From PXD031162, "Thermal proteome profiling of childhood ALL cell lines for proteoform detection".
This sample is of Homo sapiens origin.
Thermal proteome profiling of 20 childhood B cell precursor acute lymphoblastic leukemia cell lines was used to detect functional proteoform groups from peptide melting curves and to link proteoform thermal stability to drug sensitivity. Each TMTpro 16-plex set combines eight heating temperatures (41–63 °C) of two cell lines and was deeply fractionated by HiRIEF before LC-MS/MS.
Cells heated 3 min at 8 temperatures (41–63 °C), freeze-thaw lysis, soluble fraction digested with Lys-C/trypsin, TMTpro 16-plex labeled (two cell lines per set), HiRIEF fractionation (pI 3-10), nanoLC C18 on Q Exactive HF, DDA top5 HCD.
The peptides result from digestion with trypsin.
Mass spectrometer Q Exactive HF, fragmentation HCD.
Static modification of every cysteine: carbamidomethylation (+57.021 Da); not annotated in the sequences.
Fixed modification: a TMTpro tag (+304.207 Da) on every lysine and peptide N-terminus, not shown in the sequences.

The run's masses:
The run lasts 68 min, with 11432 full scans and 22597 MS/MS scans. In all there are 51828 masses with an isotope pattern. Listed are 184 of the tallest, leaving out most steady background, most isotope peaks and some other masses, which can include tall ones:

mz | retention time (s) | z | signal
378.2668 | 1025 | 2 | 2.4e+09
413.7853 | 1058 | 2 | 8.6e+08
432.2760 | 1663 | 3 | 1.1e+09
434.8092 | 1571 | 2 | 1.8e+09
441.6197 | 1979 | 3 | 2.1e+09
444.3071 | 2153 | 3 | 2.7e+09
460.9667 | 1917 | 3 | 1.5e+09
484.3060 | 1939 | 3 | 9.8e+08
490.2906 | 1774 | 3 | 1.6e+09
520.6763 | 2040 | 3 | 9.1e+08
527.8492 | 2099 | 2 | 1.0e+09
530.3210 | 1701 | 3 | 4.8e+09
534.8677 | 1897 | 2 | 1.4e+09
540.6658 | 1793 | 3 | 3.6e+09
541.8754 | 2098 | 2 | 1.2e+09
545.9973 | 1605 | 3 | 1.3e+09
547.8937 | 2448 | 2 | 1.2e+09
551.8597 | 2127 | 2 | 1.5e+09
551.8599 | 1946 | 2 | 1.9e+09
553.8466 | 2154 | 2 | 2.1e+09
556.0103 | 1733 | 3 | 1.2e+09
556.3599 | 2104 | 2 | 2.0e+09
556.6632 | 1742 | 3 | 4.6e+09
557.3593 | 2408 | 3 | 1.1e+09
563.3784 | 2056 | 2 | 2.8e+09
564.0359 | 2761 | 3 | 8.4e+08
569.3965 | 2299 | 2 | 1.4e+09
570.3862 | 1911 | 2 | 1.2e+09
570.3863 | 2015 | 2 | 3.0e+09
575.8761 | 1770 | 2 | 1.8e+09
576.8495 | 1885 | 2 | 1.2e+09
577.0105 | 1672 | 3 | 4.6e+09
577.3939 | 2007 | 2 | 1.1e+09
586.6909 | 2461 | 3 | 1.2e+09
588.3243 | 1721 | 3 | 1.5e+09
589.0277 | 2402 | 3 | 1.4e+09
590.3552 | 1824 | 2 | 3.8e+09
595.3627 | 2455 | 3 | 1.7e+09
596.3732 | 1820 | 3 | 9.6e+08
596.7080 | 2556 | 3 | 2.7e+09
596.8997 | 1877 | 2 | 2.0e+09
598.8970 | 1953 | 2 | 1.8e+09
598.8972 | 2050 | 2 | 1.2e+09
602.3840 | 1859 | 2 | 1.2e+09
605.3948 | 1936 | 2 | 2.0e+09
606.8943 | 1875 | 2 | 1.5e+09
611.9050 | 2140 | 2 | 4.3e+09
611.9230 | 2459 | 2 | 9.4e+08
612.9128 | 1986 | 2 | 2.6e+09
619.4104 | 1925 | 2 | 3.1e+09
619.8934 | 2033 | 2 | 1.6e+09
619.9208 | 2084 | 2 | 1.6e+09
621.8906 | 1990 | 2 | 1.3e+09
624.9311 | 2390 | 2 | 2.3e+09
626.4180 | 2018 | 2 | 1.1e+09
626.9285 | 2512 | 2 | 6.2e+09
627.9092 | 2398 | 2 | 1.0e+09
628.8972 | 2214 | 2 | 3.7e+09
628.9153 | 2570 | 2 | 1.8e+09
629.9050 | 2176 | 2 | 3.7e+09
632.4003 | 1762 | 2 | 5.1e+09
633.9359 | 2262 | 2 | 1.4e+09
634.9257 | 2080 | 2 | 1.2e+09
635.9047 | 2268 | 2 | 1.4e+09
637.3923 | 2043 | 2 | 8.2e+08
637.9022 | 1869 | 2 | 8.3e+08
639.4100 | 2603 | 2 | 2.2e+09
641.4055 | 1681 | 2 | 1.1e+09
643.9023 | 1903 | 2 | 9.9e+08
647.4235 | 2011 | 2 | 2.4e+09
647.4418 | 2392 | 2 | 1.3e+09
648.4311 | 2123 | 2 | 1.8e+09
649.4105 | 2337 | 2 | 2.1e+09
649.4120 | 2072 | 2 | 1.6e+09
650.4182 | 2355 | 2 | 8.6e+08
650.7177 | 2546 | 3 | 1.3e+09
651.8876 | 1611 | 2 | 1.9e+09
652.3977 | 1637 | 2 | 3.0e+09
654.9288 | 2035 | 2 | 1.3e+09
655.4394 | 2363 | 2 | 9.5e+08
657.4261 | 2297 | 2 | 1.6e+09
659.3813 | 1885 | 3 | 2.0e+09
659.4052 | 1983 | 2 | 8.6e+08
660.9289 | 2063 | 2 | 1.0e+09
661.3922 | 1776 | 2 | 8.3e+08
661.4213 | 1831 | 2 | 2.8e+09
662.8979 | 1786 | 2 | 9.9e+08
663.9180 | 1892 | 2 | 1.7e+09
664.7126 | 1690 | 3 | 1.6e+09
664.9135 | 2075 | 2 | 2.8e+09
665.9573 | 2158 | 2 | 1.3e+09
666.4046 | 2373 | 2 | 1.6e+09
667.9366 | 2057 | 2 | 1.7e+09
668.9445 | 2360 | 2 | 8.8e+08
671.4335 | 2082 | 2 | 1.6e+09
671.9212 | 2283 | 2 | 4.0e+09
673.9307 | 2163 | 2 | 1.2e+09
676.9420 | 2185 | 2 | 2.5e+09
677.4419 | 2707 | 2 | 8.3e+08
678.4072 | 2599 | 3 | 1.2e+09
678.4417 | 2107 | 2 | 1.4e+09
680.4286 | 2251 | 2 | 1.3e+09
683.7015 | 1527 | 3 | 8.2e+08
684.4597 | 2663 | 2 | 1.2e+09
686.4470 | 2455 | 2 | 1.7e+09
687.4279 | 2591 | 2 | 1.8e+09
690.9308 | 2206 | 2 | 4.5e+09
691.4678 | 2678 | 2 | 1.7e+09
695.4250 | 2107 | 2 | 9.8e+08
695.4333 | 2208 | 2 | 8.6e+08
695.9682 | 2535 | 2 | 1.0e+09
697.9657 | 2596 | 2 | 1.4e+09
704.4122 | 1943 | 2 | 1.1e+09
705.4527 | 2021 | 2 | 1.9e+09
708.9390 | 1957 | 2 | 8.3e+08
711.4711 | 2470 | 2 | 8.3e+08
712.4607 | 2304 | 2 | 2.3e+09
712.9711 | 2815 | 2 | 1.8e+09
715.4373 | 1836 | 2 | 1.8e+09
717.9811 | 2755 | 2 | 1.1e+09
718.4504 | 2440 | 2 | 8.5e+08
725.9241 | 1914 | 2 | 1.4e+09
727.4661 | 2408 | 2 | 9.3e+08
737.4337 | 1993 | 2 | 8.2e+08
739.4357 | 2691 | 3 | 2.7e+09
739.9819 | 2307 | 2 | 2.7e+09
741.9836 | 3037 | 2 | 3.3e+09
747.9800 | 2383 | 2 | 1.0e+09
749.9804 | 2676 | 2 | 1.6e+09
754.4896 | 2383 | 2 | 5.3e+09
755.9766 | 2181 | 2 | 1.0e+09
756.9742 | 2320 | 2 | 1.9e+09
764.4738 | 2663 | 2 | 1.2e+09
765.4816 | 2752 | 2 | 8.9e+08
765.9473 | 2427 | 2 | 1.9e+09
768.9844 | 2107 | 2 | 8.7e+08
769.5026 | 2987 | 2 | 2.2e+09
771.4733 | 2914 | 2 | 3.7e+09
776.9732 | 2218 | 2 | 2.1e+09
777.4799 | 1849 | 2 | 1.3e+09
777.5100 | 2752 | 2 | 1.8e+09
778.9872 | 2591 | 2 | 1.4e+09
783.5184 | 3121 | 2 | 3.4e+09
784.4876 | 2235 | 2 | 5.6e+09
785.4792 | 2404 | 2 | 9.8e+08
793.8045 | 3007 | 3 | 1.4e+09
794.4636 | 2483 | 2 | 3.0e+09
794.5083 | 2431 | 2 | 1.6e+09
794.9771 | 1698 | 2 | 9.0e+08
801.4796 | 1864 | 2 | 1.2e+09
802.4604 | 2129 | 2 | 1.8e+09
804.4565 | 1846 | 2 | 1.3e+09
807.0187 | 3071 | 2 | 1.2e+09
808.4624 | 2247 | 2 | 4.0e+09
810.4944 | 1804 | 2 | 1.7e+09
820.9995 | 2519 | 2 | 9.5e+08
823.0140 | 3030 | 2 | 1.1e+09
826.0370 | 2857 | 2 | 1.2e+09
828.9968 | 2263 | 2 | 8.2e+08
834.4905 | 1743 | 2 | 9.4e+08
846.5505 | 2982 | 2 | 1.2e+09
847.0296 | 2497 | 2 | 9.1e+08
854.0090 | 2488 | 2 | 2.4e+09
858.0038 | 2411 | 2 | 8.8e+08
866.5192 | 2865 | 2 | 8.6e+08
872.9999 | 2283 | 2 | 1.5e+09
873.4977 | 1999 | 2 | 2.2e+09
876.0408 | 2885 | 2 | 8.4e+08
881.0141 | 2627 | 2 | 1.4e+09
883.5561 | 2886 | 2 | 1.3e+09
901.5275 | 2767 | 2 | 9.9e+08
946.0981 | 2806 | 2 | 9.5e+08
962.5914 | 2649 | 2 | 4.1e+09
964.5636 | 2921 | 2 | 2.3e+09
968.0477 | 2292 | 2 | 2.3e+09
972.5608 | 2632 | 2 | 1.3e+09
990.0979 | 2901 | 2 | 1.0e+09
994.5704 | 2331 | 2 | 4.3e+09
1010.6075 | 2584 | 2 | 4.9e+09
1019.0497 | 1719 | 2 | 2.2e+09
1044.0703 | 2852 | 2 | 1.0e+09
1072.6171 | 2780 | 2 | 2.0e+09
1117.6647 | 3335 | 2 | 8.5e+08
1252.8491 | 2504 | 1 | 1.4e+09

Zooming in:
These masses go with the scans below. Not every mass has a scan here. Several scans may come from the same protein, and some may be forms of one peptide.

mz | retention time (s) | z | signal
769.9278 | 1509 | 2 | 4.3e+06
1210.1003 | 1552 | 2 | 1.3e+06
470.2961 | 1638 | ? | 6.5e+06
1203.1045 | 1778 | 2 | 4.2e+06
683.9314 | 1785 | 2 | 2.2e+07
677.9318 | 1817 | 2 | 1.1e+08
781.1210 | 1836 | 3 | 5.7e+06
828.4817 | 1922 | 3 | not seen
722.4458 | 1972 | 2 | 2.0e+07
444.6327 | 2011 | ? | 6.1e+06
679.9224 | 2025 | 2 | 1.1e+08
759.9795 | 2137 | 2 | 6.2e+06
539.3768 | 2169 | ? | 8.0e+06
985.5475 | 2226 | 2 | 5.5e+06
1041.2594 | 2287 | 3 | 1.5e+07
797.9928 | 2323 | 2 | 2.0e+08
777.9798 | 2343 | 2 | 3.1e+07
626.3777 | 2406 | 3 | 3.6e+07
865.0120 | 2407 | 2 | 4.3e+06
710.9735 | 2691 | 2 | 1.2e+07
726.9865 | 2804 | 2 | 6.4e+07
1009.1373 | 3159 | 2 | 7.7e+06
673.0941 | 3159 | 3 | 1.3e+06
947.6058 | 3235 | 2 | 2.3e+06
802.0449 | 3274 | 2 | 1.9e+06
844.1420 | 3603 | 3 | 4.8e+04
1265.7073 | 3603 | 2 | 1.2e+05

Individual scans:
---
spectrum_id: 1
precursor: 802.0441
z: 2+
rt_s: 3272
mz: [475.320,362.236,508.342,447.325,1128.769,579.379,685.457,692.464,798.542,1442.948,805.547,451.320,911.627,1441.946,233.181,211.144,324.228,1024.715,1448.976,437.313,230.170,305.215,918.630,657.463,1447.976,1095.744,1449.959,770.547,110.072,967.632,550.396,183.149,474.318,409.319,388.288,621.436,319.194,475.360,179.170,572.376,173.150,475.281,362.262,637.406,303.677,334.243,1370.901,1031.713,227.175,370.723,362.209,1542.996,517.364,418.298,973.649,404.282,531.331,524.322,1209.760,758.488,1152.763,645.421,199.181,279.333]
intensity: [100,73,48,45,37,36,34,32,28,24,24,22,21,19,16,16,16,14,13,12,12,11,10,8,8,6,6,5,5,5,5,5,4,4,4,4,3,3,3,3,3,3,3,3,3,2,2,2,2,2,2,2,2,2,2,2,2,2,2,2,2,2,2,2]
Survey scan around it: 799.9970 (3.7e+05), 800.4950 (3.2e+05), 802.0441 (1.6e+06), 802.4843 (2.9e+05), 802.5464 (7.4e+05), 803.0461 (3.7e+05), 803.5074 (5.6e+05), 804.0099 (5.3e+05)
Fragment assignments:
m/z 451.32: y1
m/z 508.34: y2
m/z 579.38: y3
m/z 692.46: y4
m/z 805.55: y5
m/z 918.63: y6
m/z 1031.71: y7
m/z 1128.77: y8
m/z 621.44: y9^2
m/z 362.24: b1
m/z 475.32: b2
m/z 572.38: b3
m/z 685.46: b4
m/z 798.54: b5
m/z 911.63: b6
m/z 1024.72: b7
m/z 1095.74: b8
m/z 1152.76: b9
m/z 334.24: a1
m/z 447.33: a2
m/z 657.46: a4
m/z 770.55: a5
m/z 183.15: int IP-28
m/z 199.18: int LI-28
m/z 211.14: int IP
m/z 227.18: int LI
m/z 324.23: int IPL
m/z 437.31: int IPLI
m/z 550.40: int PLIIL
m/z 305.22: whole tag
Suggested sequence: GIPLIILAGK (0.99)

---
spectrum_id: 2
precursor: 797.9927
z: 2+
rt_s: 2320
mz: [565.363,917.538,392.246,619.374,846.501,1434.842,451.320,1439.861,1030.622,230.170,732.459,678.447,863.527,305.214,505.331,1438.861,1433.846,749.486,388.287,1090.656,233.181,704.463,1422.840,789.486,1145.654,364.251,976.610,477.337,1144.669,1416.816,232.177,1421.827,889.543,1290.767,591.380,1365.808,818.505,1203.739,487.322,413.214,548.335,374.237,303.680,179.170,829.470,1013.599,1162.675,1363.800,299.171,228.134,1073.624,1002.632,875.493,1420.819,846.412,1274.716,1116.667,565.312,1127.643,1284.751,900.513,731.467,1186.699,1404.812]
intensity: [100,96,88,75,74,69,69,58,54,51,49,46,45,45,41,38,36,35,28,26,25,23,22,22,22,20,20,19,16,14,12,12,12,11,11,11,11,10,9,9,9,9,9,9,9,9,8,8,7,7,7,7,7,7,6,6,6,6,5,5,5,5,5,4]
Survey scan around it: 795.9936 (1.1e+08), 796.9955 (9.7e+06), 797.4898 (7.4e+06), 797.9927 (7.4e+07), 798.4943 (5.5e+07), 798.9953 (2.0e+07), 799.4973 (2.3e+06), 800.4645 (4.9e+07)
Fragment assignments:
m/z 451.32: y1
m/z 565.36: y2
m/z 678.45: y3
m/z 749.49: y4
m/z 863.53: y5
m/z 976.61: y6
m/z 1090.66: y7
m/z 1203.74: y8
m/z 392.25: b1
m/z 505.33: b2
m/z 619.37: b3
m/z 732.46: b4
m/z 846.50: b5
m/z 917.54: b6
m/z 1030.62: b7
m/z 1144.67: b8
m/z 548.34: y2-17
m/z 1073.62: y7-17
m/z 487.32: b2-18
m/z 829.47: b5-17
m/z 900.51: b6-17
m/z 1013.60: b7-17
m/z 1127.64: b8-17
m/z 364.25: a1
m/z 477.34: a2
m/z 591.38: a3
m/z 704.46: a4
m/z 818.51: a5
m/z 889.54: a6
m/z 1002.63: a7
m/z 1116.67: a8
m/z 789.49: parent-17^2
m/z 228.13: int IN
m/z 299.17: int LNA
m/z 413.21: int NLNA
m/z 305.21: whole tag
Suggested sequence: SINLNAINK (0.99)

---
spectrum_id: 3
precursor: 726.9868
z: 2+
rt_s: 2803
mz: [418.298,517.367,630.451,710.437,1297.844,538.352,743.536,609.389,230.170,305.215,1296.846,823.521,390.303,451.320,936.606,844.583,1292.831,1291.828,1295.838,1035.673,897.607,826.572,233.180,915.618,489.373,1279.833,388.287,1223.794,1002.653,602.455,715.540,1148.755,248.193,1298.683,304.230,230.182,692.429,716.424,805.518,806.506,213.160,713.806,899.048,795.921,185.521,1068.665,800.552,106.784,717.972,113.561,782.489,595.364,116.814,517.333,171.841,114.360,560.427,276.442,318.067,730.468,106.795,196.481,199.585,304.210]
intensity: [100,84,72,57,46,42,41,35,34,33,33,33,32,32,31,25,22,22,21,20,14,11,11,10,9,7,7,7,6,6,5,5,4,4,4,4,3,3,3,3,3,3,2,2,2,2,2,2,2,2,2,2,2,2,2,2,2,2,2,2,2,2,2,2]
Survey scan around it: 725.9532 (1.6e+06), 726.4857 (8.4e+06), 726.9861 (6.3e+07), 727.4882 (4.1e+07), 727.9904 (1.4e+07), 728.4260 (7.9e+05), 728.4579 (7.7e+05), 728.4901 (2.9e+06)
Fragment assignments:
m/z 451.32: y1
m/z 538.35: y2
m/z 609.39: y3
m/z 710.44: y4
m/z 823.52: y5
m/z 936.61: y6
m/z 1035.67: y7
m/z 418.30: b1
m/z 517.37: b2
m/z 630.45: b3
m/z 743.54: b4
m/z 844.58: b5
m/z 915.62: b6
m/z 1002.65: b7
m/z 692.43: y4-18
m/z 805.52: y5-18
m/z 826.57: b5-18
m/z 897.61: b6-18
m/z 390.30: a1
m/z 489.37: a2
m/z 602.46: a3
m/z 715.54: a4
m/z 213.16: int VL
m/z 305.22: whole tag
Suggested sequence: LVLLTASK (0.99)

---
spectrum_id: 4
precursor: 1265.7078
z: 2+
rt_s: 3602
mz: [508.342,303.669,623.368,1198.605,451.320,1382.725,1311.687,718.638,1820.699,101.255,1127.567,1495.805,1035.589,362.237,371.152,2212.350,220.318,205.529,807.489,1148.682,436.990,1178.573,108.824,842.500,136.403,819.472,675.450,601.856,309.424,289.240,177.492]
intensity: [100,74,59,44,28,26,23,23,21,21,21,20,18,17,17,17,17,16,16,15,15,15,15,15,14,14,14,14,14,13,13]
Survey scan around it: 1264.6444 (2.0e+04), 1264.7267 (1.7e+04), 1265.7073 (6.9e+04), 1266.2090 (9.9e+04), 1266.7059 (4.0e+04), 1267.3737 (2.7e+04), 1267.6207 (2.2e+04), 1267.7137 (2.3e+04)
Fragment assignments:
m/z 451.32: y1
m/z 508.34: y2
m/z 623.37: y3
m/z 807.49: y5
m/z 1148.68: y8
m/z 362.24: b1
m/z 1127.57: b8
m/z 1198.61: b9
m/z 1311.69: b10
m/z 1382.73: b11
m/z 1495.81: b12
m/z 601.86: y9-17^2
Suggested sequence: GPGTSFEFALAIVEALN(+0.98)GK (0.99)

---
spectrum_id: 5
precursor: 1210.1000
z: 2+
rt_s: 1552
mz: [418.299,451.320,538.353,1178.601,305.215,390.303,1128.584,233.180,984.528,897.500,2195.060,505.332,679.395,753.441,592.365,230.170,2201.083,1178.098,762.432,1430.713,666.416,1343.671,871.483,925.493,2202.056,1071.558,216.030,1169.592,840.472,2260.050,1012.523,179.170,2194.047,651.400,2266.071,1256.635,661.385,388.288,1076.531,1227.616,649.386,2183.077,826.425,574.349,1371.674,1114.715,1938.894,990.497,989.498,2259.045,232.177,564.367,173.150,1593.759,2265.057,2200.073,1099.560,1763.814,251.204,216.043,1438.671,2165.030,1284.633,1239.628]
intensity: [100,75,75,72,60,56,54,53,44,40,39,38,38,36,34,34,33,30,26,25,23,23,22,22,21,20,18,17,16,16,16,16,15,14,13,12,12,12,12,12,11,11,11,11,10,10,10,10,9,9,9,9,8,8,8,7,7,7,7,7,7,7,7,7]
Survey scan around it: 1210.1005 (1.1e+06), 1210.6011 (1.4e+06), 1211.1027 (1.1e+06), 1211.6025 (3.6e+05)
Fragment assignments:
m/z 451.32: y1
m/z 538.35: y2
m/z 666.42: y3
m/z 753.44: y4
m/z 840.47: y5
m/z 897.50: y6
m/z 984.53: y7
m/z 1071.56: y8
m/z 1128.58: y9
m/z 1256.64: y10
m/z 1343.67: y11
m/z 1430.71: y12
m/z 1593.76: y13
m/z 418.30: b1
m/z 505.33: b2
m/z 592.37: b3
m/z 679.40: b4
m/z 826.43: b5
m/z 989.50: b6
m/z 1076.53: b7
m/z 649.39: y3-17
m/z 1239.63: y10-17
m/z 574.35: b3-18
m/z 661.39: b4-18
m/z 762.43: b5-64
m/z 925.49: b6-64
m/z 1012.52: b7-64
m/z 1099.56: b8-64
m/z 1227.62: b9-64
m/z 1284.63: b10-64
m/z 1371.67: b11-64
m/z 390.30: a1
m/z 564.37: a3
m/z 651.40: a4
m/z 1178.10: parent-64^2
m/z 305.22: whole tag
m/z 990.50: b6 isotope
m/z 1178.60: parent-64^2 isotope
Suggested sequence: LSSSM(+15.99)YSSQGSSGSSQSK (0.99)

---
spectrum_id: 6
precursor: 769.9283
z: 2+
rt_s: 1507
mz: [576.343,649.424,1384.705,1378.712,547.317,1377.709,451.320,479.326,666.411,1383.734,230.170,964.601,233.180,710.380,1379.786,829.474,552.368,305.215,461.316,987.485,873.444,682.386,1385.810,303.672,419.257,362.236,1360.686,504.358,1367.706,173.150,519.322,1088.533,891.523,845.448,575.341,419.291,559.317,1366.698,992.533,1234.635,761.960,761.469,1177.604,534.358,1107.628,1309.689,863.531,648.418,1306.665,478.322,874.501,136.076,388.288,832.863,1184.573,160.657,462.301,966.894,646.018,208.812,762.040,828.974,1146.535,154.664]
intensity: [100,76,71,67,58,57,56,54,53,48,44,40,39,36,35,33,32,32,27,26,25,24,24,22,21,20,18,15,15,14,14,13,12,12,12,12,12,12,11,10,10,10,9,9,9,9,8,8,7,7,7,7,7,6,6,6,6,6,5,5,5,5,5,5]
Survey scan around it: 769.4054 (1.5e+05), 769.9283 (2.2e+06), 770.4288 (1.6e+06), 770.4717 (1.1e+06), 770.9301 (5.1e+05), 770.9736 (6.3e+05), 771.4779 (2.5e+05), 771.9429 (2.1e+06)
Fragment assignments:
m/z 451.32: y1
m/z 552.37: y2
m/z 666.41: y3
m/z 829.47: y4
m/z 992.53: y5
m/z 362.24: b1
m/z 419.26: b2
m/z 547.32: b3
m/z 710.38: b4
m/z 873.44: b5
m/z 987.49: b6
m/z 1088.53: b7
m/z 534.36: y2-18
m/z 519.32: a3
m/z 682.39: a4
m/z 845.45: a5
m/z 136.08: immonium Y
m/z 305.22: whole tag
Suggested sequence: GGQYYNTK (0.99)

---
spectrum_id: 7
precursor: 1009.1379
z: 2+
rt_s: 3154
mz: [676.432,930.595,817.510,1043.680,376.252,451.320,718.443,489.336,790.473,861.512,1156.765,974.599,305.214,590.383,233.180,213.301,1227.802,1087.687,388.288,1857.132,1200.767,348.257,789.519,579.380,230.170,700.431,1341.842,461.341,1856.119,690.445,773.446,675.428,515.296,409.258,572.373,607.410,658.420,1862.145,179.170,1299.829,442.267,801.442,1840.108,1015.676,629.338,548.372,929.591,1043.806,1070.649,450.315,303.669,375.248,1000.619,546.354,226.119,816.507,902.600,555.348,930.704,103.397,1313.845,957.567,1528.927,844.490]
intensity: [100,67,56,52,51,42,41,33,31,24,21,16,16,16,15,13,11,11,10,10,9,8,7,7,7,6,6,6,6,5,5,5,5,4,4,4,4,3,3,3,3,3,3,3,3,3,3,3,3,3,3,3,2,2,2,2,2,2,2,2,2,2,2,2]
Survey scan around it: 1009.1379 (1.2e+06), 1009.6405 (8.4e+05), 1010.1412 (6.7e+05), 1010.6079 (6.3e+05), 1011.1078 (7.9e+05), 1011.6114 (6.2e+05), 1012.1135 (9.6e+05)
Fragment assignments:
m/z 451.32: y1
m/z 579.38: y2
m/z 676.43: y3
m/z 790.47: y4
m/z 861.51: y5
m/z 974.60: y6
m/z 1087.69: y7
m/z 1200.77: y8
m/z 1299.83: y9
m/z 1528.93: y11
m/z 376.25: b1
m/z 489.34: b2
m/z 590.38: b3
m/z 718.44: b4
m/z 817.51: b5
m/z 930.60: b6
m/z 1043.68: b7
m/z 1156.77: b8
m/z 1227.80: b9
m/z 1341.84: b10
m/z 658.42: y3-18
m/z 773.45: y4-17
m/z 844.49: y5-17
m/z 957.57: y6-17
m/z 1070.65: y7-17
m/z 572.37: b3-18
m/z 700.43: b4-18
m/z 348.26: a1
m/z 461.34: a2
m/z 690.45: a4
m/z 789.52: a5
m/z 902.60: a6
m/z 1313.85: a10
m/z 1000.62: parent-17^2
m/z 226.12: int PQ
m/z 442.27: int ITQV
m/z 305.21: whole tag
Suggested sequence: AITQVLLLANPQK (0.99)

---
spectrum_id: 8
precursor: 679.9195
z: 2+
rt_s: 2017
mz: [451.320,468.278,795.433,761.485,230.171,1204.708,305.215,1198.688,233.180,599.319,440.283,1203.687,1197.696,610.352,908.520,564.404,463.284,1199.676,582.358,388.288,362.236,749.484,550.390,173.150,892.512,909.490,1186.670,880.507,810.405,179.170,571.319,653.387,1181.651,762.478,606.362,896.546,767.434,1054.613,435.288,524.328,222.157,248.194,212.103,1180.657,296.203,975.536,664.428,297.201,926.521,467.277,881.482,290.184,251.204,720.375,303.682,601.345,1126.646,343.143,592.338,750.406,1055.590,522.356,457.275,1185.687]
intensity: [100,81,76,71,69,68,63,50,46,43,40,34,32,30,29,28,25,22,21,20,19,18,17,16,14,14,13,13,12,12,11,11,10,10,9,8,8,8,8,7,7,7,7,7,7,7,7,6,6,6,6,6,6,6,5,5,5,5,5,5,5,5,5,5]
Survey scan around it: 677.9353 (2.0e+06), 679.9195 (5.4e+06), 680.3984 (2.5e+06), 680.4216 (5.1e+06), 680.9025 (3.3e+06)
Fragment assignments:
m/z 451.32: y1
m/z 564.40: y2
m/z 749.48: y4
m/z 896.55: y5
m/z 362.24: b1
m/z 463.28: b2
m/z 610.35: b3
m/z 795.43: b5
m/z 908.52: b6
m/z 592.34: b3-18
m/z 435.29: a2
m/z 582.36: a3
m/z 767.43: a5
m/z 305.22: whole tag
Suggested sequence: GTFANIK (0.90)

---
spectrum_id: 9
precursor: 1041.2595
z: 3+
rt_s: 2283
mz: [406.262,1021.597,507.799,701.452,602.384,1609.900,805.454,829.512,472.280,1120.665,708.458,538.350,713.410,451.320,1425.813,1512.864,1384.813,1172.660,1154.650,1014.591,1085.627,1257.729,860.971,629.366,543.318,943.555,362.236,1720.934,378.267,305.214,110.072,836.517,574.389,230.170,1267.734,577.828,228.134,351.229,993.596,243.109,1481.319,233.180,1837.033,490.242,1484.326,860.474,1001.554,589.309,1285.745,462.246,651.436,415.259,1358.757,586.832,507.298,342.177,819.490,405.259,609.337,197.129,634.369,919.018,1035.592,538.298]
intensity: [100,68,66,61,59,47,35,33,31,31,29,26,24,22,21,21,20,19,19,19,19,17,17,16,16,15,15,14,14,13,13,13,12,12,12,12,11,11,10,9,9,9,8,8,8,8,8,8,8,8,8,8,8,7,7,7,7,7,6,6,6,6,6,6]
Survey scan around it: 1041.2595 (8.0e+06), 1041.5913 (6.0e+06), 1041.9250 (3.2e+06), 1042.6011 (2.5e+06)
Fragment assignments:
m/z 451.32: y1
m/z 538.35: y2
m/z 651.44: y3
m/z 708.46: y4
m/z 836.52: y5
m/z 1021.60: y7
m/z 1120.67: y8
m/z 1257.73: y9
m/z 629.37: y9^2
m/z 1425.81: y11
m/z 713.41: y11^2
m/z 805.45: y13^2
m/z 1837.03: y15
m/z 919.02: y15^2
m/z 1358.76: y24^2
m/z 406.26: b1
m/z 602.38: b3
m/z 701.45: b4
m/z 829.51: b5
m/z 943.56: b6
m/z 1014.59: b7
m/z 1085.63: b8
m/z 1172.66: b9
m/z 1285.75: b10
m/z 1384.81: b11
m/z 1512.86: b12
m/z 1001.55: b17^2
m/z 819.49: y5-17
m/z 1720.93: y14-17
m/z 860.47: y14-18^2
m/z 860.97: y14-17^2
m/z 1154.65: b9-18
m/z 1267.73: b10-18
m/z 378.27: a1
m/z 574.39: a3
m/z 1035.59: parent-17^3
m/z 197.13: int PV
m/z 228.13: int VQ
m/z 243.11: int QN
m/z 342.18: int VQN
m/z 462.25: int PAHVG
m/z 490.24: int PSPAH
m/z 538.30: int PVVQN
m/z 589.31: int PSPAHV
m/z 609.34: int PVVQNA
m/z 110.07: immonium H
m/z 305.21: whole tag
Suggested sequence: TPVVQNAASIVQPSPAHVGQQGLSK (0.99)

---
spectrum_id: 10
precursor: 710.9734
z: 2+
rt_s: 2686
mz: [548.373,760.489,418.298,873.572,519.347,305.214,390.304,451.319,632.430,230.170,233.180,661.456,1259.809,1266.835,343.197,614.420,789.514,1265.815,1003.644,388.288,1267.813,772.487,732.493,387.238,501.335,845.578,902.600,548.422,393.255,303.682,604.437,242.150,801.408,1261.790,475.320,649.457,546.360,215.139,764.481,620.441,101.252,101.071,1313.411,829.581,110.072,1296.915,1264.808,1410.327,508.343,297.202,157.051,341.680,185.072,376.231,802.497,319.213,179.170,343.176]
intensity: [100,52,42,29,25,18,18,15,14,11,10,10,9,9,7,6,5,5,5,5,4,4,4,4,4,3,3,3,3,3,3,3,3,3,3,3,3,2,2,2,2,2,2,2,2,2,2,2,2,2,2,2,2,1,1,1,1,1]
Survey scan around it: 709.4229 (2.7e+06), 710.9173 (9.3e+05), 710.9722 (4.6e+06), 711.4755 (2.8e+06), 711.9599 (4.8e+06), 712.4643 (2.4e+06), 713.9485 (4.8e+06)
Fragment assignments:
m/z 451.32: y1
m/z 548.37: y2
m/z 661.46: y3
m/z 789.51: y4
m/z 902.60: y5
m/z 1003.64: y6
m/z 418.30: b1
m/z 519.35: b2
m/z 632.43: b3
m/z 760.49: b4
m/z 873.57: b5
m/z 772.49: y4-17
m/z 501.34: b2-18
m/z 614.42: b3-18
m/z 390.30: a1
m/z 604.44: a3
m/z 732.49: a4
m/z 845.58: a5
m/z 215.14: int TI
m/z 242.15: int IQ
m/z 343.20: int TIQ
m/z 101.07: immonium Q
m/z 305.21: whole tag
Suggested sequence: ITIQIPK (0.90) or LTIQLPK (0.10)
The sequence fits with Ile and with Leu.

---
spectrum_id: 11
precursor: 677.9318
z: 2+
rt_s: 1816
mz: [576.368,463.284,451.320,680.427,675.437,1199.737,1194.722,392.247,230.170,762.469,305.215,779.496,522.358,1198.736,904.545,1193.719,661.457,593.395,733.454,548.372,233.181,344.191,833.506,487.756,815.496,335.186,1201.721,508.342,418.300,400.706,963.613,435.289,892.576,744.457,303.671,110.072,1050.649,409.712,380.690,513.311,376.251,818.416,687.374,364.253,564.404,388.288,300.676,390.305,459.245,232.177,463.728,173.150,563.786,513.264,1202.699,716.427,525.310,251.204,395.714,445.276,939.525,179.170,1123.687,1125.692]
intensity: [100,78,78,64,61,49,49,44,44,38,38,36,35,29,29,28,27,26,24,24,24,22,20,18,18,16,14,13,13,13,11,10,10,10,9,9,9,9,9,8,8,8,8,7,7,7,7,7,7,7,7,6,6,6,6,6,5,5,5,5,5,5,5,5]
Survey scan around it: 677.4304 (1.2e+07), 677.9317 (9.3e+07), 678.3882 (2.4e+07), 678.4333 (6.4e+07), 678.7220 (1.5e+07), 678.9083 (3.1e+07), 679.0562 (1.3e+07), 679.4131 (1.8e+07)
Fragment assignments:
m/z 451.32: y1
m/z 522.36: y2
m/z 593.40: y3
m/z 680.43: y4
m/z 779.50: y5
m/z 892.58: y6
m/z 963.61: y7
m/z 392.25: b1
m/z 463.28: b2
m/z 576.37: b3
m/z 675.44: b4
m/z 762.47: b5
m/z 833.51: b6
m/z 904.55: b7
m/z 445.28: b2-18
m/z 744.46: b5-18
m/z 815.50: b6-18
m/z 364.25: a1
m/z 435.29: a2
m/z 548.37: a3
m/z 305.22: whole tag
Suggested sequence: SAIVSAAK (0.99)

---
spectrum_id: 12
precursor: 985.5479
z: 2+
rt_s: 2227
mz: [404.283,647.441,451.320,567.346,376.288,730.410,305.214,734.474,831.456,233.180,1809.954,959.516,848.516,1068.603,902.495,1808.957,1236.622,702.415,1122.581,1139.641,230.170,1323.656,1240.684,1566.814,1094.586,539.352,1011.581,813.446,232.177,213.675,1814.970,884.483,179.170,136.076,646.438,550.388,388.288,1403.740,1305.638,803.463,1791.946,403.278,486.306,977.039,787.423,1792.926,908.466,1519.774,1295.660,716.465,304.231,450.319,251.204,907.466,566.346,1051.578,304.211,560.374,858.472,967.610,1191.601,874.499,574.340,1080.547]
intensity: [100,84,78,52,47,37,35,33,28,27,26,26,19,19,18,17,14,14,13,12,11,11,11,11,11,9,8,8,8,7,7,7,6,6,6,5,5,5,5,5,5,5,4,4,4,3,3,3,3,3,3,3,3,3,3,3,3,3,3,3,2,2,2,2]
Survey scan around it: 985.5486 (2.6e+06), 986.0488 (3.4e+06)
Fragment assignments:
m/z 451.32: y1
m/z 550.39: y2
m/z 647.44: y3
m/z 734.47: y4
m/z 848.52: y5
m/z 1011.58: y6
m/z 1068.60: y7
m/z 1139.64: y8
m/z 1240.68: y9
m/z 1403.74: y10
m/z 1566.81: y11
m/z 404.28: b1
m/z 567.35: b2
m/z 730.41: b3
m/z 831.46: b4
m/z 902.50: b5
m/z 959.52: b6
m/z 1122.58: b7
m/z 1236.62: b8
m/z 1323.66: b9
m/z 1519.77: b11
m/z 716.47: y4-18
m/z 1051.58: y7-17
m/z 813.45: b4-18
m/z 884.48: b5-18
m/z 1305.64: b9-18
m/z 376.29: a1
m/z 539.35: a2
m/z 702.42: a3
m/z 803.46: a4
m/z 874.50: a5
m/z 1094.59: a7
m/z 1295.66: a9
m/z 977.04: parent-17^2
m/z 136.08: immonium Y
m/z 305.21: whole tag
Suggested sequence: VYYTAGYNSPVK (0.99)

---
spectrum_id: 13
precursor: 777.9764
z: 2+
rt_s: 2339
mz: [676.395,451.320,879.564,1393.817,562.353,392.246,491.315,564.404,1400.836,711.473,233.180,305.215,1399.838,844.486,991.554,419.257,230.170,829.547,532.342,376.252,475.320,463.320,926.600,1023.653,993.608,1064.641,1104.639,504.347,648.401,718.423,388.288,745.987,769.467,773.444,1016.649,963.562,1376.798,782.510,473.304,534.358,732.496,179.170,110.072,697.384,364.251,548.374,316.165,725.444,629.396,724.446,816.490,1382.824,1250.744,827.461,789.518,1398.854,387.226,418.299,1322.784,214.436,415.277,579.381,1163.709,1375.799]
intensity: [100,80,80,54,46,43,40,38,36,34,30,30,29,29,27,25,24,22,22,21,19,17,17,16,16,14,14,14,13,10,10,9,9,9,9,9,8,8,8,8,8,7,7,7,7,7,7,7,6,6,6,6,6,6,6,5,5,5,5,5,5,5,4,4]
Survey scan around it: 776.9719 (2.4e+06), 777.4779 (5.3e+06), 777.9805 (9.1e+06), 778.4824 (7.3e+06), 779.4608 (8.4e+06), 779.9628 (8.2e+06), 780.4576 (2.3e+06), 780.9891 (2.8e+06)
Fragment assignments:
m/z 451.32: y1
m/z 564.40: y2
m/z 711.47: y3
m/z 782.51: y4
m/z 879.56: y5
m/z 993.61: y6
m/z 1064.64: y7
m/z 1163.71: y8
m/z 392.25: b1
m/z 491.32: b2
m/z 562.35: b3
m/z 676.40: b4
m/z 773.44: b5
m/z 844.49: b6
m/z 991.55: b7
m/z 1104.64: b8
m/z 473.30: b2-18
m/z 827.46: b6-17
m/z 364.25: a1
m/z 463.32: a2
m/z 534.36: a3
m/z 648.40: a4
m/z 816.49: a6
m/z 963.56: a7
m/z 769.47: parent-17^2
m/z 316.17: int PAF
m/z 305.22: whole tag
Suggested sequence: SVANPAFLK (0.99)

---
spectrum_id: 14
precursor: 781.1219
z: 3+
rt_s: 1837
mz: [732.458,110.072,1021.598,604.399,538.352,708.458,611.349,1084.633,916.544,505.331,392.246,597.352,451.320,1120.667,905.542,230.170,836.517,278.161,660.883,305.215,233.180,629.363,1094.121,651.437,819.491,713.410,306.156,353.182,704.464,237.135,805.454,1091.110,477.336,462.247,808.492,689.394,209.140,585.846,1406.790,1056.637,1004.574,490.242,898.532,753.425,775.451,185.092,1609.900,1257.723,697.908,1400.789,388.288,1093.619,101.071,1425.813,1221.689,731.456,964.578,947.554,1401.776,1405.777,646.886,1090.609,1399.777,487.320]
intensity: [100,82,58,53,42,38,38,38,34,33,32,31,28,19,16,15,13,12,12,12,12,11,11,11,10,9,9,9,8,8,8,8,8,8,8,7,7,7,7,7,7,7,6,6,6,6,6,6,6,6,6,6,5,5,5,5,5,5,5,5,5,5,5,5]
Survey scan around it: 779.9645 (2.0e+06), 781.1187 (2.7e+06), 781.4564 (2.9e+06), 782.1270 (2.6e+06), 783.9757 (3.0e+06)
Against scan 9, the neutral mass is about 780.41 Da lighter. Shared peaks include that scan's y5, y7, y8, y9, y9^2, y11, y11^2 and y13^2. Moved by the same mass, divided by the ion's charge: that scan's b9 to 392.25 (b1 here), b10 to 505.33 (b2 here), b11 to 604.40 (b3 here), b12 to 732.46 (b4 here), b17^2 to 611.35 (b9^2 here).
Fragment assignments:
m/z 451.32: y1
m/z 538.35: y2
m/z 651.44: y3
m/z 708.46: y4
m/z 836.52: y5
m/z 964.58: y6
m/z 1021.60: y7
m/z 1120.67: y8
m/z 1257.72: y9
m/z 629.36: y9^2
m/z 1425.81: y11
m/z 713.41: y11^2
m/z 1609.90: y13
m/z 805.45: y13^2
m/z 392.25: b1
m/z 505.33: b2
m/z 604.40: b3
m/z 732.46: b4
m/z 916.54: b6
m/z 1084.63: b8
m/z 1221.69: b9
m/z 611.35: b9^2
m/z 660.88: b10^2
m/z 689.39: b11^2
m/z 753.43: b12^2
m/z 819.49: y5-17
m/z 947.55: y6-17
m/z 1004.57: y7-17
m/z 487.32: b2-18
m/z 898.53: b6-18
m/z 477.34: a2
m/z 704.46: a4
m/z 1056.64: a8
m/z 775.45: parent-17^3
m/z 185.09: int PS
m/z 209.14: int HV-28
m/z 237.14: int HV
m/z 306.16: int PAH
m/z 353.18: int PSPA
m/z 462.25: int PAHVG
m/z 490.24: int PSPAH
m/z 101.07: immonium Q
m/z 110.07: immonium H
m/z 305.22: whole tag
Suggested sequence: SIVQPSPAHVGQQGLSK (0.99)

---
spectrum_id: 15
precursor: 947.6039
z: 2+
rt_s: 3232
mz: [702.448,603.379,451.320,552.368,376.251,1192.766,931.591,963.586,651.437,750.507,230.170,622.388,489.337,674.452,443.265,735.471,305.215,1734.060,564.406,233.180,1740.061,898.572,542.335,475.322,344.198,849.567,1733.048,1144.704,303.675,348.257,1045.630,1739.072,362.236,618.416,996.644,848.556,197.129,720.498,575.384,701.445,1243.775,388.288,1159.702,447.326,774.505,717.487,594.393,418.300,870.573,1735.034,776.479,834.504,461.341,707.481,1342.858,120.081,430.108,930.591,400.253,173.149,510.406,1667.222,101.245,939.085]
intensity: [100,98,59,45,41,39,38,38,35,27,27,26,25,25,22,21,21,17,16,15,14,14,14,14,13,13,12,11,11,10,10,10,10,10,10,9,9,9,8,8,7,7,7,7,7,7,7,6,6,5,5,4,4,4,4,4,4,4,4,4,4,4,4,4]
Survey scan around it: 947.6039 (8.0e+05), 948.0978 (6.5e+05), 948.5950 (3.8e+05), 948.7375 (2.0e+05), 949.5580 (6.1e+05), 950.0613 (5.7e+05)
Fragment assignments:
m/z 451.32: y1
m/z 552.37: y2
m/z 651.44: y3
m/z 750.51: y4
m/z 849.57: y5
m/z 996.64: y6
m/z 1192.77: y8
m/z 376.25: b1
m/z 489.34: b2
m/z 603.38: b3
m/z 702.45: b4
m/z 898.57: b6
m/z 1045.63: b7
m/z 1144.70: b8
m/z 1243.78: b9
m/z 348.26: a1
m/z 461.34: a2
m/z 575.38: a3
m/z 674.45: a4
m/z 870.57: a6
m/z 939.09: parent-17^2
m/z 197.13: int VP
m/z 344.20: int PVF
m/z 443.27: int VPVF
m/z 542.34: int PVFVV
m/z 120.08: immonium F
m/z 305.22: whole tag
Suggested sequence: ALNVPVFVVVTK (0.99)

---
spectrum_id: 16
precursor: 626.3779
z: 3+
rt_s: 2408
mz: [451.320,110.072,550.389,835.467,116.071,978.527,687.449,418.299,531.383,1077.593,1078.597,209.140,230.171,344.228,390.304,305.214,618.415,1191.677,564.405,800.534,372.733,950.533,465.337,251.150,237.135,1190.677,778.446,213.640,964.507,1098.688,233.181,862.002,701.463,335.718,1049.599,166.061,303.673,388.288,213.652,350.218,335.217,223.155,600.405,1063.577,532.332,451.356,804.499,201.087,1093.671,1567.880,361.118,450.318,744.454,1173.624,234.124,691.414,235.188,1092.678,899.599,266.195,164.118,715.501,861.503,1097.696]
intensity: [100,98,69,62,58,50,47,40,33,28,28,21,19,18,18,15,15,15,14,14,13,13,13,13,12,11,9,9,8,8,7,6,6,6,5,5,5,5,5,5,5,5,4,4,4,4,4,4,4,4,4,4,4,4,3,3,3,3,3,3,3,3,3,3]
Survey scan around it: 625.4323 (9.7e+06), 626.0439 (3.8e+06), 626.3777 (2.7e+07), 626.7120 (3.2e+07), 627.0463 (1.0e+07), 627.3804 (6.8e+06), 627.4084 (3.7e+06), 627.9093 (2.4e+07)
Fragment assignments:
m/z 451.32: y1
m/z 550.39: y2
m/z 687.45: y3
m/z 344.23: y3^2
m/z 800.53: y4
m/z 899.60: y5
m/z 418.30: b1
m/z 531.38: b2
m/z 618.42: b3
m/z 778.45: b4
m/z 835.47: b5
m/z 978.53: b6
m/z 1077.59: b7
m/z 1190.68: b8
m/z 335.72: y3-17^2
m/z 600.41: b3-18
m/z 390.30: a1
m/z 950.53: a6
m/z 1049.60: a7
m/z 201.09: int GE(+14.02)
m/z 209.14: int HV-28
m/z 223.16: int IH-28
m/z 237.14: int HV
m/z 251.15: int IH
m/z 350.22: int VIH
m/z 361.12: int CGE(+14.02)
m/z 110.07: immonium H
m/z 305.21: whole tag
m/z 1078.60: b7 isotope
m/z 1191.68: b8 isotope
Suggested sequence: ILSCGE(+14.02)VIHVK (0.90)

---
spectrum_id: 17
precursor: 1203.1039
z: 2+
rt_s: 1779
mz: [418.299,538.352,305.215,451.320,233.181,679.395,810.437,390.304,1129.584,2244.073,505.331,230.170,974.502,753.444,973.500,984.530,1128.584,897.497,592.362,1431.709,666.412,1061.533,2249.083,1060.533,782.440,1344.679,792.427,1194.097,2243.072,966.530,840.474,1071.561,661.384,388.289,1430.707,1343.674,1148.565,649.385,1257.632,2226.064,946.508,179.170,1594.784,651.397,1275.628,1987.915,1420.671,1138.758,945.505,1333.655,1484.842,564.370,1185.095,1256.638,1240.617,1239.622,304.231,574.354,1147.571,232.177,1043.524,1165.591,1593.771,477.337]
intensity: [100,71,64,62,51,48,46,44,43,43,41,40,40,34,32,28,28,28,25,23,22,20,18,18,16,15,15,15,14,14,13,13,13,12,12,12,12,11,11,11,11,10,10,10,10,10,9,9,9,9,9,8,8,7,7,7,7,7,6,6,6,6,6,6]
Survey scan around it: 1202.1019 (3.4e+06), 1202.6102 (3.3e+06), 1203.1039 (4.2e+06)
Fragment assignments:
m/z 451.32: y1
m/z 538.35: y2
m/z 666.41: y3
m/z 753.44: y4
m/z 840.47: y5
m/z 897.50: y6
m/z 984.53: y7
m/z 1071.56: y8
m/z 1128.58: y9
m/z 1256.64: y10
m/z 1343.67: y11
m/z 1430.71: y12
m/z 1593.77: y13
m/z 418.30: b1
m/z 505.33: b2
m/z 592.36: b3
m/z 679.40: b4
m/z 810.44: b5
m/z 973.50: b6
m/z 1060.53: b7
m/z 1147.57: b8
m/z 1275.63: b9
m/z 649.39: y3-17
m/z 1239.62: y10-17
m/z 574.35: b3-18
m/z 661.38: b4-18
m/z 792.43: b5-18
m/z 390.30: a1
m/z 477.34: a2
m/z 564.37: a3
m/z 651.40: a4
m/z 782.44: a5
m/z 945.51: a6
m/z 305.22: whole tag
m/z 946.51: a6 isotope
m/z 974.50: b6 isotope
m/z 1061.53: b7 isotope
m/z 1129.58: y9 isotope
m/z 1148.57: b8 isotope
m/z 1240.62: y10-17 isotope
m/z 1257.63: y10 isotope
m/z 1344.68: y11 isotope
m/z 1431.71: y12 isotope
m/z 1594.78: y13 isotope
Suggested sequence: LSSSMYSSQGSSGSSQSK picked at isotope +2 (0.99)

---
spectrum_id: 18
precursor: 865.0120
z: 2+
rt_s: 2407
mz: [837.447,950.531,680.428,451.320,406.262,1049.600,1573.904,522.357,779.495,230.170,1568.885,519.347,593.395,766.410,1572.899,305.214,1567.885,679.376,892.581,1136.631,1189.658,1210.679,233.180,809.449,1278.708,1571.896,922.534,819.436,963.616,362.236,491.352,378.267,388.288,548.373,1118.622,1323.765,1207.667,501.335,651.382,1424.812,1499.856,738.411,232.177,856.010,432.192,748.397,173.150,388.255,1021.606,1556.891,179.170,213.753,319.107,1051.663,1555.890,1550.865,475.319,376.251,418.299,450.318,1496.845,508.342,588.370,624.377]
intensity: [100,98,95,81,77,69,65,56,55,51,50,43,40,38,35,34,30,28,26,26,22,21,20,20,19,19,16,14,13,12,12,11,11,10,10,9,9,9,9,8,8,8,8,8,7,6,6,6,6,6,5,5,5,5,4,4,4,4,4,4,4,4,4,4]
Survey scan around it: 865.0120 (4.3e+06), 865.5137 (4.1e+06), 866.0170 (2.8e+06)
Against scan 11, the neutral mass is about 374.16 Da heavier. The peaks in common include that scan's y1, y2, y3, y4, y5, y6 and y7. Moved by the same mass: that scan's b1 to 766.41 (b4 here), b2 to 837.45 (b5 here), b3 to 950.53 (b6 here), b4 to 1049.60 (b7 here), b5 to 1136.63 (b8 here).
Fragment assignments:
m/z 451.32: y1
m/z 522.36: y2
m/z 593.40: y3
m/z 680.43: y4
m/z 779.50: y5
m/z 892.58: y6
m/z 963.62: y7
m/z 1210.68: y9
m/z 1323.77: y10
m/z 406.26: b1
m/z 519.35: b2
m/z 679.38: b3
m/z 766.41: b4
m/z 837.45: b5
m/z 950.53: b6
m/z 1049.60: b7
m/z 1136.63: b8
m/z 1207.67: b9
m/z 1278.71: b10
m/z 501.34: b2-18
m/z 748.40: b4-18
m/z 819.44: b5-18
m/z 1118.62: b8-18
m/z 1189.66: b9-18
m/z 378.27: a1
m/z 491.35: a2
m/z 651.38: a3
m/z 738.41: a4
m/z 809.45: a5
m/z 922.53: a6
m/z 1021.61: a7
m/z 856.01: parent-18^2
m/z 319.11: int CSA
m/z 432.19: int ICSA
m/z 305.21: whole tag
Suggested sequence: TICSAIVSAAK (0.99)

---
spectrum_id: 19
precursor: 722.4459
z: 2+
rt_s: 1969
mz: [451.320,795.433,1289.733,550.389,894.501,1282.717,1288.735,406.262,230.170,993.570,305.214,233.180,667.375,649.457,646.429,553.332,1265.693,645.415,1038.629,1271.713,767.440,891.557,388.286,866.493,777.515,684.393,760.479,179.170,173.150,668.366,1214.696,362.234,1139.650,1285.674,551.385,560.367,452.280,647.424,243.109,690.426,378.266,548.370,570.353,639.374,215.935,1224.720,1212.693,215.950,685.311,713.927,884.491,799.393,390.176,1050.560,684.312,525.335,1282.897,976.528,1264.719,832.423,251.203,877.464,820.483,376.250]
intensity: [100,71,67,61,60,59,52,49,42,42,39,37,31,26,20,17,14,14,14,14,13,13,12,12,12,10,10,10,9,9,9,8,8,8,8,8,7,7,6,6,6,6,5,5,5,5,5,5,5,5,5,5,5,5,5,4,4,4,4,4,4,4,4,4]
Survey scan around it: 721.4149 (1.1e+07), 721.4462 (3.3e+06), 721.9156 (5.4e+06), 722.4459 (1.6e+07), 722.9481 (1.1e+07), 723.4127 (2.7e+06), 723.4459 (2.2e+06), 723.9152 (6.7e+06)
Fragment assignments:
m/z 451.32: y1
m/z 550.39: y2
m/z 649.46: y3
m/z 777.52: y4
m/z 891.56: y5
m/z 1038.63: y6
m/z 406.26: b1
m/z 553.33: b2
m/z 667.38: b3
m/z 795.43: b4
m/z 894.50: b5
m/z 993.57: b6
m/z 378.27: a1
m/z 525.34: a2
m/z 639.37: a3
m/z 767.44: a4
m/z 713.93: parent-17^2
m/z 243.11: int NQ
m/z 390.18: int FNQ
m/z 305.21: whole tag
Suggested sequence: TFNQVVK (0.99)

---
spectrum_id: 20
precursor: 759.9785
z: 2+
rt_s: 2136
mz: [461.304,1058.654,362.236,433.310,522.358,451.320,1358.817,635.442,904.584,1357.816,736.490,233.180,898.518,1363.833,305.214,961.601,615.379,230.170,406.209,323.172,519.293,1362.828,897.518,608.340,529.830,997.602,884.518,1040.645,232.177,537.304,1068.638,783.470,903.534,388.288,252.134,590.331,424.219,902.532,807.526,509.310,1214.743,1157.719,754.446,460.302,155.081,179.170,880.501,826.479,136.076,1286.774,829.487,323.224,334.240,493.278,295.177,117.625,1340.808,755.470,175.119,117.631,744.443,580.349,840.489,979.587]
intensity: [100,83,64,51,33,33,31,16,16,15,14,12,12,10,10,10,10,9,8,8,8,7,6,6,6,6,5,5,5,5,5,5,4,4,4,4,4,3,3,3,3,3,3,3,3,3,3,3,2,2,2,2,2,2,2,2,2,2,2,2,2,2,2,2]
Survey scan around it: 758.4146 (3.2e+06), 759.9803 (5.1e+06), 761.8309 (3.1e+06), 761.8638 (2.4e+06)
Fragment assignments:
m/z 451.32: y1
m/z 522.36: y2
m/z 635.44: y3
m/z 736.49: y4
m/z 807.53: y5
m/z 904.58: y6
m/z 961.60: y7
m/z 1058.65: y8
m/z 529.83: y8^2
m/z 1157.72: y9
m/z 362.24: b1
m/z 461.30: b2
m/z 615.38: b4
m/z 783.47: b6
m/z 884.52: b7
m/z 997.60: b8
m/z 1068.64: b9
m/z 1040.65: y8-18
m/z 979.59: b8-18
m/z 334.24: a1
m/z 433.31: a2
m/z 755.47: a6
m/z 155.08: int PG
m/z 252.13: int PGP
m/z 323.17: int PGPA
m/z 424.22: int PGPAT
m/z 537.30: int PGPATL
m/z 305.21: whole tag
Suggested sequence: GVPGPATLAK (0.99)

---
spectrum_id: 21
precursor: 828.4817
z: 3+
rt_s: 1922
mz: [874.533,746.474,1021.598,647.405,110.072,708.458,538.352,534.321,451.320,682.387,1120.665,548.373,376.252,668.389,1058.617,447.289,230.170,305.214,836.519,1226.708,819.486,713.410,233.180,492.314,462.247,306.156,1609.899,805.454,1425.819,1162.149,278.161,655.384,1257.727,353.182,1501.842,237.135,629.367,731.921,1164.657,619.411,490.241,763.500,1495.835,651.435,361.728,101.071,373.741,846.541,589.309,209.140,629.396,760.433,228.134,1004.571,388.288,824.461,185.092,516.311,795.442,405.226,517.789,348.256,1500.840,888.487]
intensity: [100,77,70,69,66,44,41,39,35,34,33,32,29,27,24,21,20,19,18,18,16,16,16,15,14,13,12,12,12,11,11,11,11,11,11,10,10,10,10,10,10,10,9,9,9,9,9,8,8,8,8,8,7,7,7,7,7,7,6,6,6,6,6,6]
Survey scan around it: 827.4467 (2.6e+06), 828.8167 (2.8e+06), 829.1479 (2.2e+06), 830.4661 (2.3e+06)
Relative to scan 14, the neutral mass is about 142.08 Da heavier. The peaks in common include that scan's y7, y8, y9, y9^2, y11, y11^2, y13 and y13^2. Shifted by that mass: scan 14's b1 to 534.32 (b3 here), b2 to 647.41 (b4 here), b3 to 746.47 (b5 here), b4 to 874.53 (b6 here), b6 to 1058.62 (b8 here).
Fragment assignments:
m/z 451.32: y1
m/z 538.35: y2
m/z 651.44: y3
m/z 708.46: y4
m/z 836.52: y5
m/z 1021.60: y7
m/z 1120.67: y8
m/z 1257.73: y9
m/z 629.37: y9^2
m/z 1425.82: y11
m/z 713.41: y11^2
m/z 1609.90: y13
m/z 805.45: y13^2
m/z 376.25: b1
m/z 447.29: b2
m/z 534.32: b3
m/z 647.41: b4
m/z 746.47: b5
m/z 874.53: b6
m/z 1058.62: b8
m/z 1226.71: b10
m/z 682.39: b11^2
m/z 731.92: b12^2
m/z 760.43: b13^2
m/z 824.46: b14^2
m/z 888.49: b15^2
m/z 819.49: y5-17
m/z 1004.57: y7-17
m/z 516.31: b3-18
m/z 629.40: b4-18
m/z 1501.84: b13-18
m/z 348.26: a1
m/z 619.41: a4
m/z 846.54: a6
m/z 185.09: int PS
m/z 209.14: int HV-28
m/z 228.13: int VQ
m/z 237.14: int HV
m/z 306.16: int PAH
m/z 353.18: int PSPA
m/z 405.23: int PAHV
m/z 462.25: int PAHVG
m/z 490.24: int PSPAH
m/z 589.31: int PSPAHV
m/z 101.07: immonium Q
m/z 110.07: immonium H
m/z 305.21: whole tag
Suggested sequence: AASIVQPSPAHVGQQGLSK (0.99)

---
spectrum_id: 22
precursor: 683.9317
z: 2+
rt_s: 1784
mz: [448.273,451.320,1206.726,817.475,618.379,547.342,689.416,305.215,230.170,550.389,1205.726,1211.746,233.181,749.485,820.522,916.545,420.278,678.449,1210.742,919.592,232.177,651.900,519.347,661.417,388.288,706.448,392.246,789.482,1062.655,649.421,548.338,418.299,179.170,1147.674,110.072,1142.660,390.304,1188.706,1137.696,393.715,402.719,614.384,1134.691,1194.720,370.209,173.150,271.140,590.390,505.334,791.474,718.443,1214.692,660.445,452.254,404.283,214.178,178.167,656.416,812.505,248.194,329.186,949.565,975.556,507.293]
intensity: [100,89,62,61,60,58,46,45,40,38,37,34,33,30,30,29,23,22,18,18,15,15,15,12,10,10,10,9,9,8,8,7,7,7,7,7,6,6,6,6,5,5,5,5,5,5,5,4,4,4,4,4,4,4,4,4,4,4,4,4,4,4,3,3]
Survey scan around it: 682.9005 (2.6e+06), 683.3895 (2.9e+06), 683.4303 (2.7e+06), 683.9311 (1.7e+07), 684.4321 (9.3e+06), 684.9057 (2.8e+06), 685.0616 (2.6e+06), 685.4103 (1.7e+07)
Fragment assignments:
m/z 451.32: y1
m/z 550.39: y2
m/z 678.45: y3
m/z 749.49: y4
m/z 820.52: y5
m/z 919.59: y6
m/z 448.27: b1
m/z 547.34: b2
m/z 618.38: b3
m/z 689.42: b4
m/z 817.48: b5
m/z 916.55: b6
m/z 661.42: y3-17
m/z 420.28: a1
m/z 519.35: a2
m/z 590.39: a3
m/z 789.48: a5
m/z 271.14: int AAQ
m/z 370.21: int VAAQ
m/z 305.22: whole tag
Suggested sequence: E(+14.02)VAAQVK (0.90)

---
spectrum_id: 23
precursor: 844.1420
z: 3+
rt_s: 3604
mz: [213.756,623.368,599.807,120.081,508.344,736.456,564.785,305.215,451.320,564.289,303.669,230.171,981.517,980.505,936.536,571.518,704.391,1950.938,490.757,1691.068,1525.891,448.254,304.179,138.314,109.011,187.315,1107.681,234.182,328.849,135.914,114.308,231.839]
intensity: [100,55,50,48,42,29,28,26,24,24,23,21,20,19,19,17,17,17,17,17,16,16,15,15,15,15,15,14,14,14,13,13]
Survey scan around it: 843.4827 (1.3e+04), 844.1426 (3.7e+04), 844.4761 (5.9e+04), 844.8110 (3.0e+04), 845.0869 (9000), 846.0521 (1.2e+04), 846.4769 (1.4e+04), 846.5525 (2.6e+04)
Same neutral mass as scan 4, at another charge and at about the same time. Recurring here: that scan's y1, y2 and y3.
Fragment assignments:
m/z 451.32: y1
m/z 508.34: y2
m/z 623.37: y3
m/z 736.46: y4
m/z 936.54: y6
m/z 704.39: b5
m/z 980.51: b7
m/z 120.08: immonium F
m/z 305.22: whole tag
Suggested sequence: GPGTSFEFALAIVEALN(+0.98)GK (0.90)

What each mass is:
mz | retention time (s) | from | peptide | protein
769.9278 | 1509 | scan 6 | GGQYYNTK | GPKOW
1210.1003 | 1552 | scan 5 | LSSSM(+15.99)YSSQGSSGSSQSK | MED1
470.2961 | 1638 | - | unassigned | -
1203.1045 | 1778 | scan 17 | LSSSMYSSQGSSGSSQSK picked at isotope +2 | MED1
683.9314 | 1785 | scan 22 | E(+14.02)VAAQVK | PARK7
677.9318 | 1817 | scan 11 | SAIVSAAK | LAP3
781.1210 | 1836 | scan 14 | SIVQPSPAHVGQQGLSK | GATAD2B
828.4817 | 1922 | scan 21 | AASIVQPSPAHVGQQGLSK | GATAD2B
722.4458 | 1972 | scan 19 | TFNQVVK | GPKOW
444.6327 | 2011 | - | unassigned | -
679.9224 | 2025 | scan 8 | GTFANIK | IREB2
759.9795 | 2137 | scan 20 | GVPGPATLAK | FLYWCH2
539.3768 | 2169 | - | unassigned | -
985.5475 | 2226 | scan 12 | VYYTAGYNSPVK | HEBP2
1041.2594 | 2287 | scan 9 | TPVVQNAASIVQPSPAHVGQQGLSK | GATAD2B
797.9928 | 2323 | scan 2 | SINLNAINK | ALDOA
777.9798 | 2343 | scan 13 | SVANPAFLK | NUP88
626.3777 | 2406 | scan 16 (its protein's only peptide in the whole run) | ILSCGE(+14.02)VIHVK | PPA2 (rests on one peptide)
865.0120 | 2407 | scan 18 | TICSAIVSAAK | LAP3
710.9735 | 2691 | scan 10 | ITIQIPK | MED1 (or a close relative)
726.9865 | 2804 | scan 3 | LVLLTASK | FLYWCH2
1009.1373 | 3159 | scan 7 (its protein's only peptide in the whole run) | AITQVLLLANPQK | GGA1 (rests on one peptide)
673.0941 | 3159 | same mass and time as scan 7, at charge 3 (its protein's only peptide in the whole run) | AITQVLLLANPQK | GGA1 (rests on one peptide)
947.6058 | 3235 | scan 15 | ALNVPVFVVVTK | GTPBP1
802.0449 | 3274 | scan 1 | GIPLIILAGK | IREB2
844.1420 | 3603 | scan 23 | GPGTSFEFALAIVEALN(+0.98)GK | PARK7
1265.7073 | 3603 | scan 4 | GPGTSFEFALAIVEALN(+0.98)GK | PARK7

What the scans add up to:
- Scans 1 and 8: 2 peptides of Iron-responsive element-binding protein 2 (IREB2, P48200). These scans cover residues 797-803 and 838-847 of its 963 residues.
- Scans 3 and 20: 2 peptides of FLYWCH family member 2 (FLYWCH2, Q96CP2). These scans cover residues 42-49 and 69-78 of its 140 residues.
- Scans 4, 22 and 23: 2 peptides of Parkinson disease protein 7 (PARK7, Q99497). These scans cover residues 157-182 of its 189 residues.
- Scans 5, 10 and 17: 2 peptides of Mediator of RNA polymerase II transcription subunit 1 (MED1, Q15648). These scans cover residues 1063-1069 and 1127-1144 of its 1581 residues. 1 of the peptides could also come from a close relative.
- Scans 6 and 19: 2 peptides of G-patch domain and KOW motifs-containing protein (GPKOW, Q92917). These scans cover residues 186-192 and 373-380 of its 476 residues.
- Scans 9, 14 and 21: 3 peptides of Transcriptional repressor p66-beta (GATAD2B, Q8WXI9). These scans cover residues 200-224 of its 593 residues.
- Scans 11 and 18: 2 peptides of Cytosol aminopeptidase (LAP3, P28838). These scans cover residues 311-321 of its 519 residues.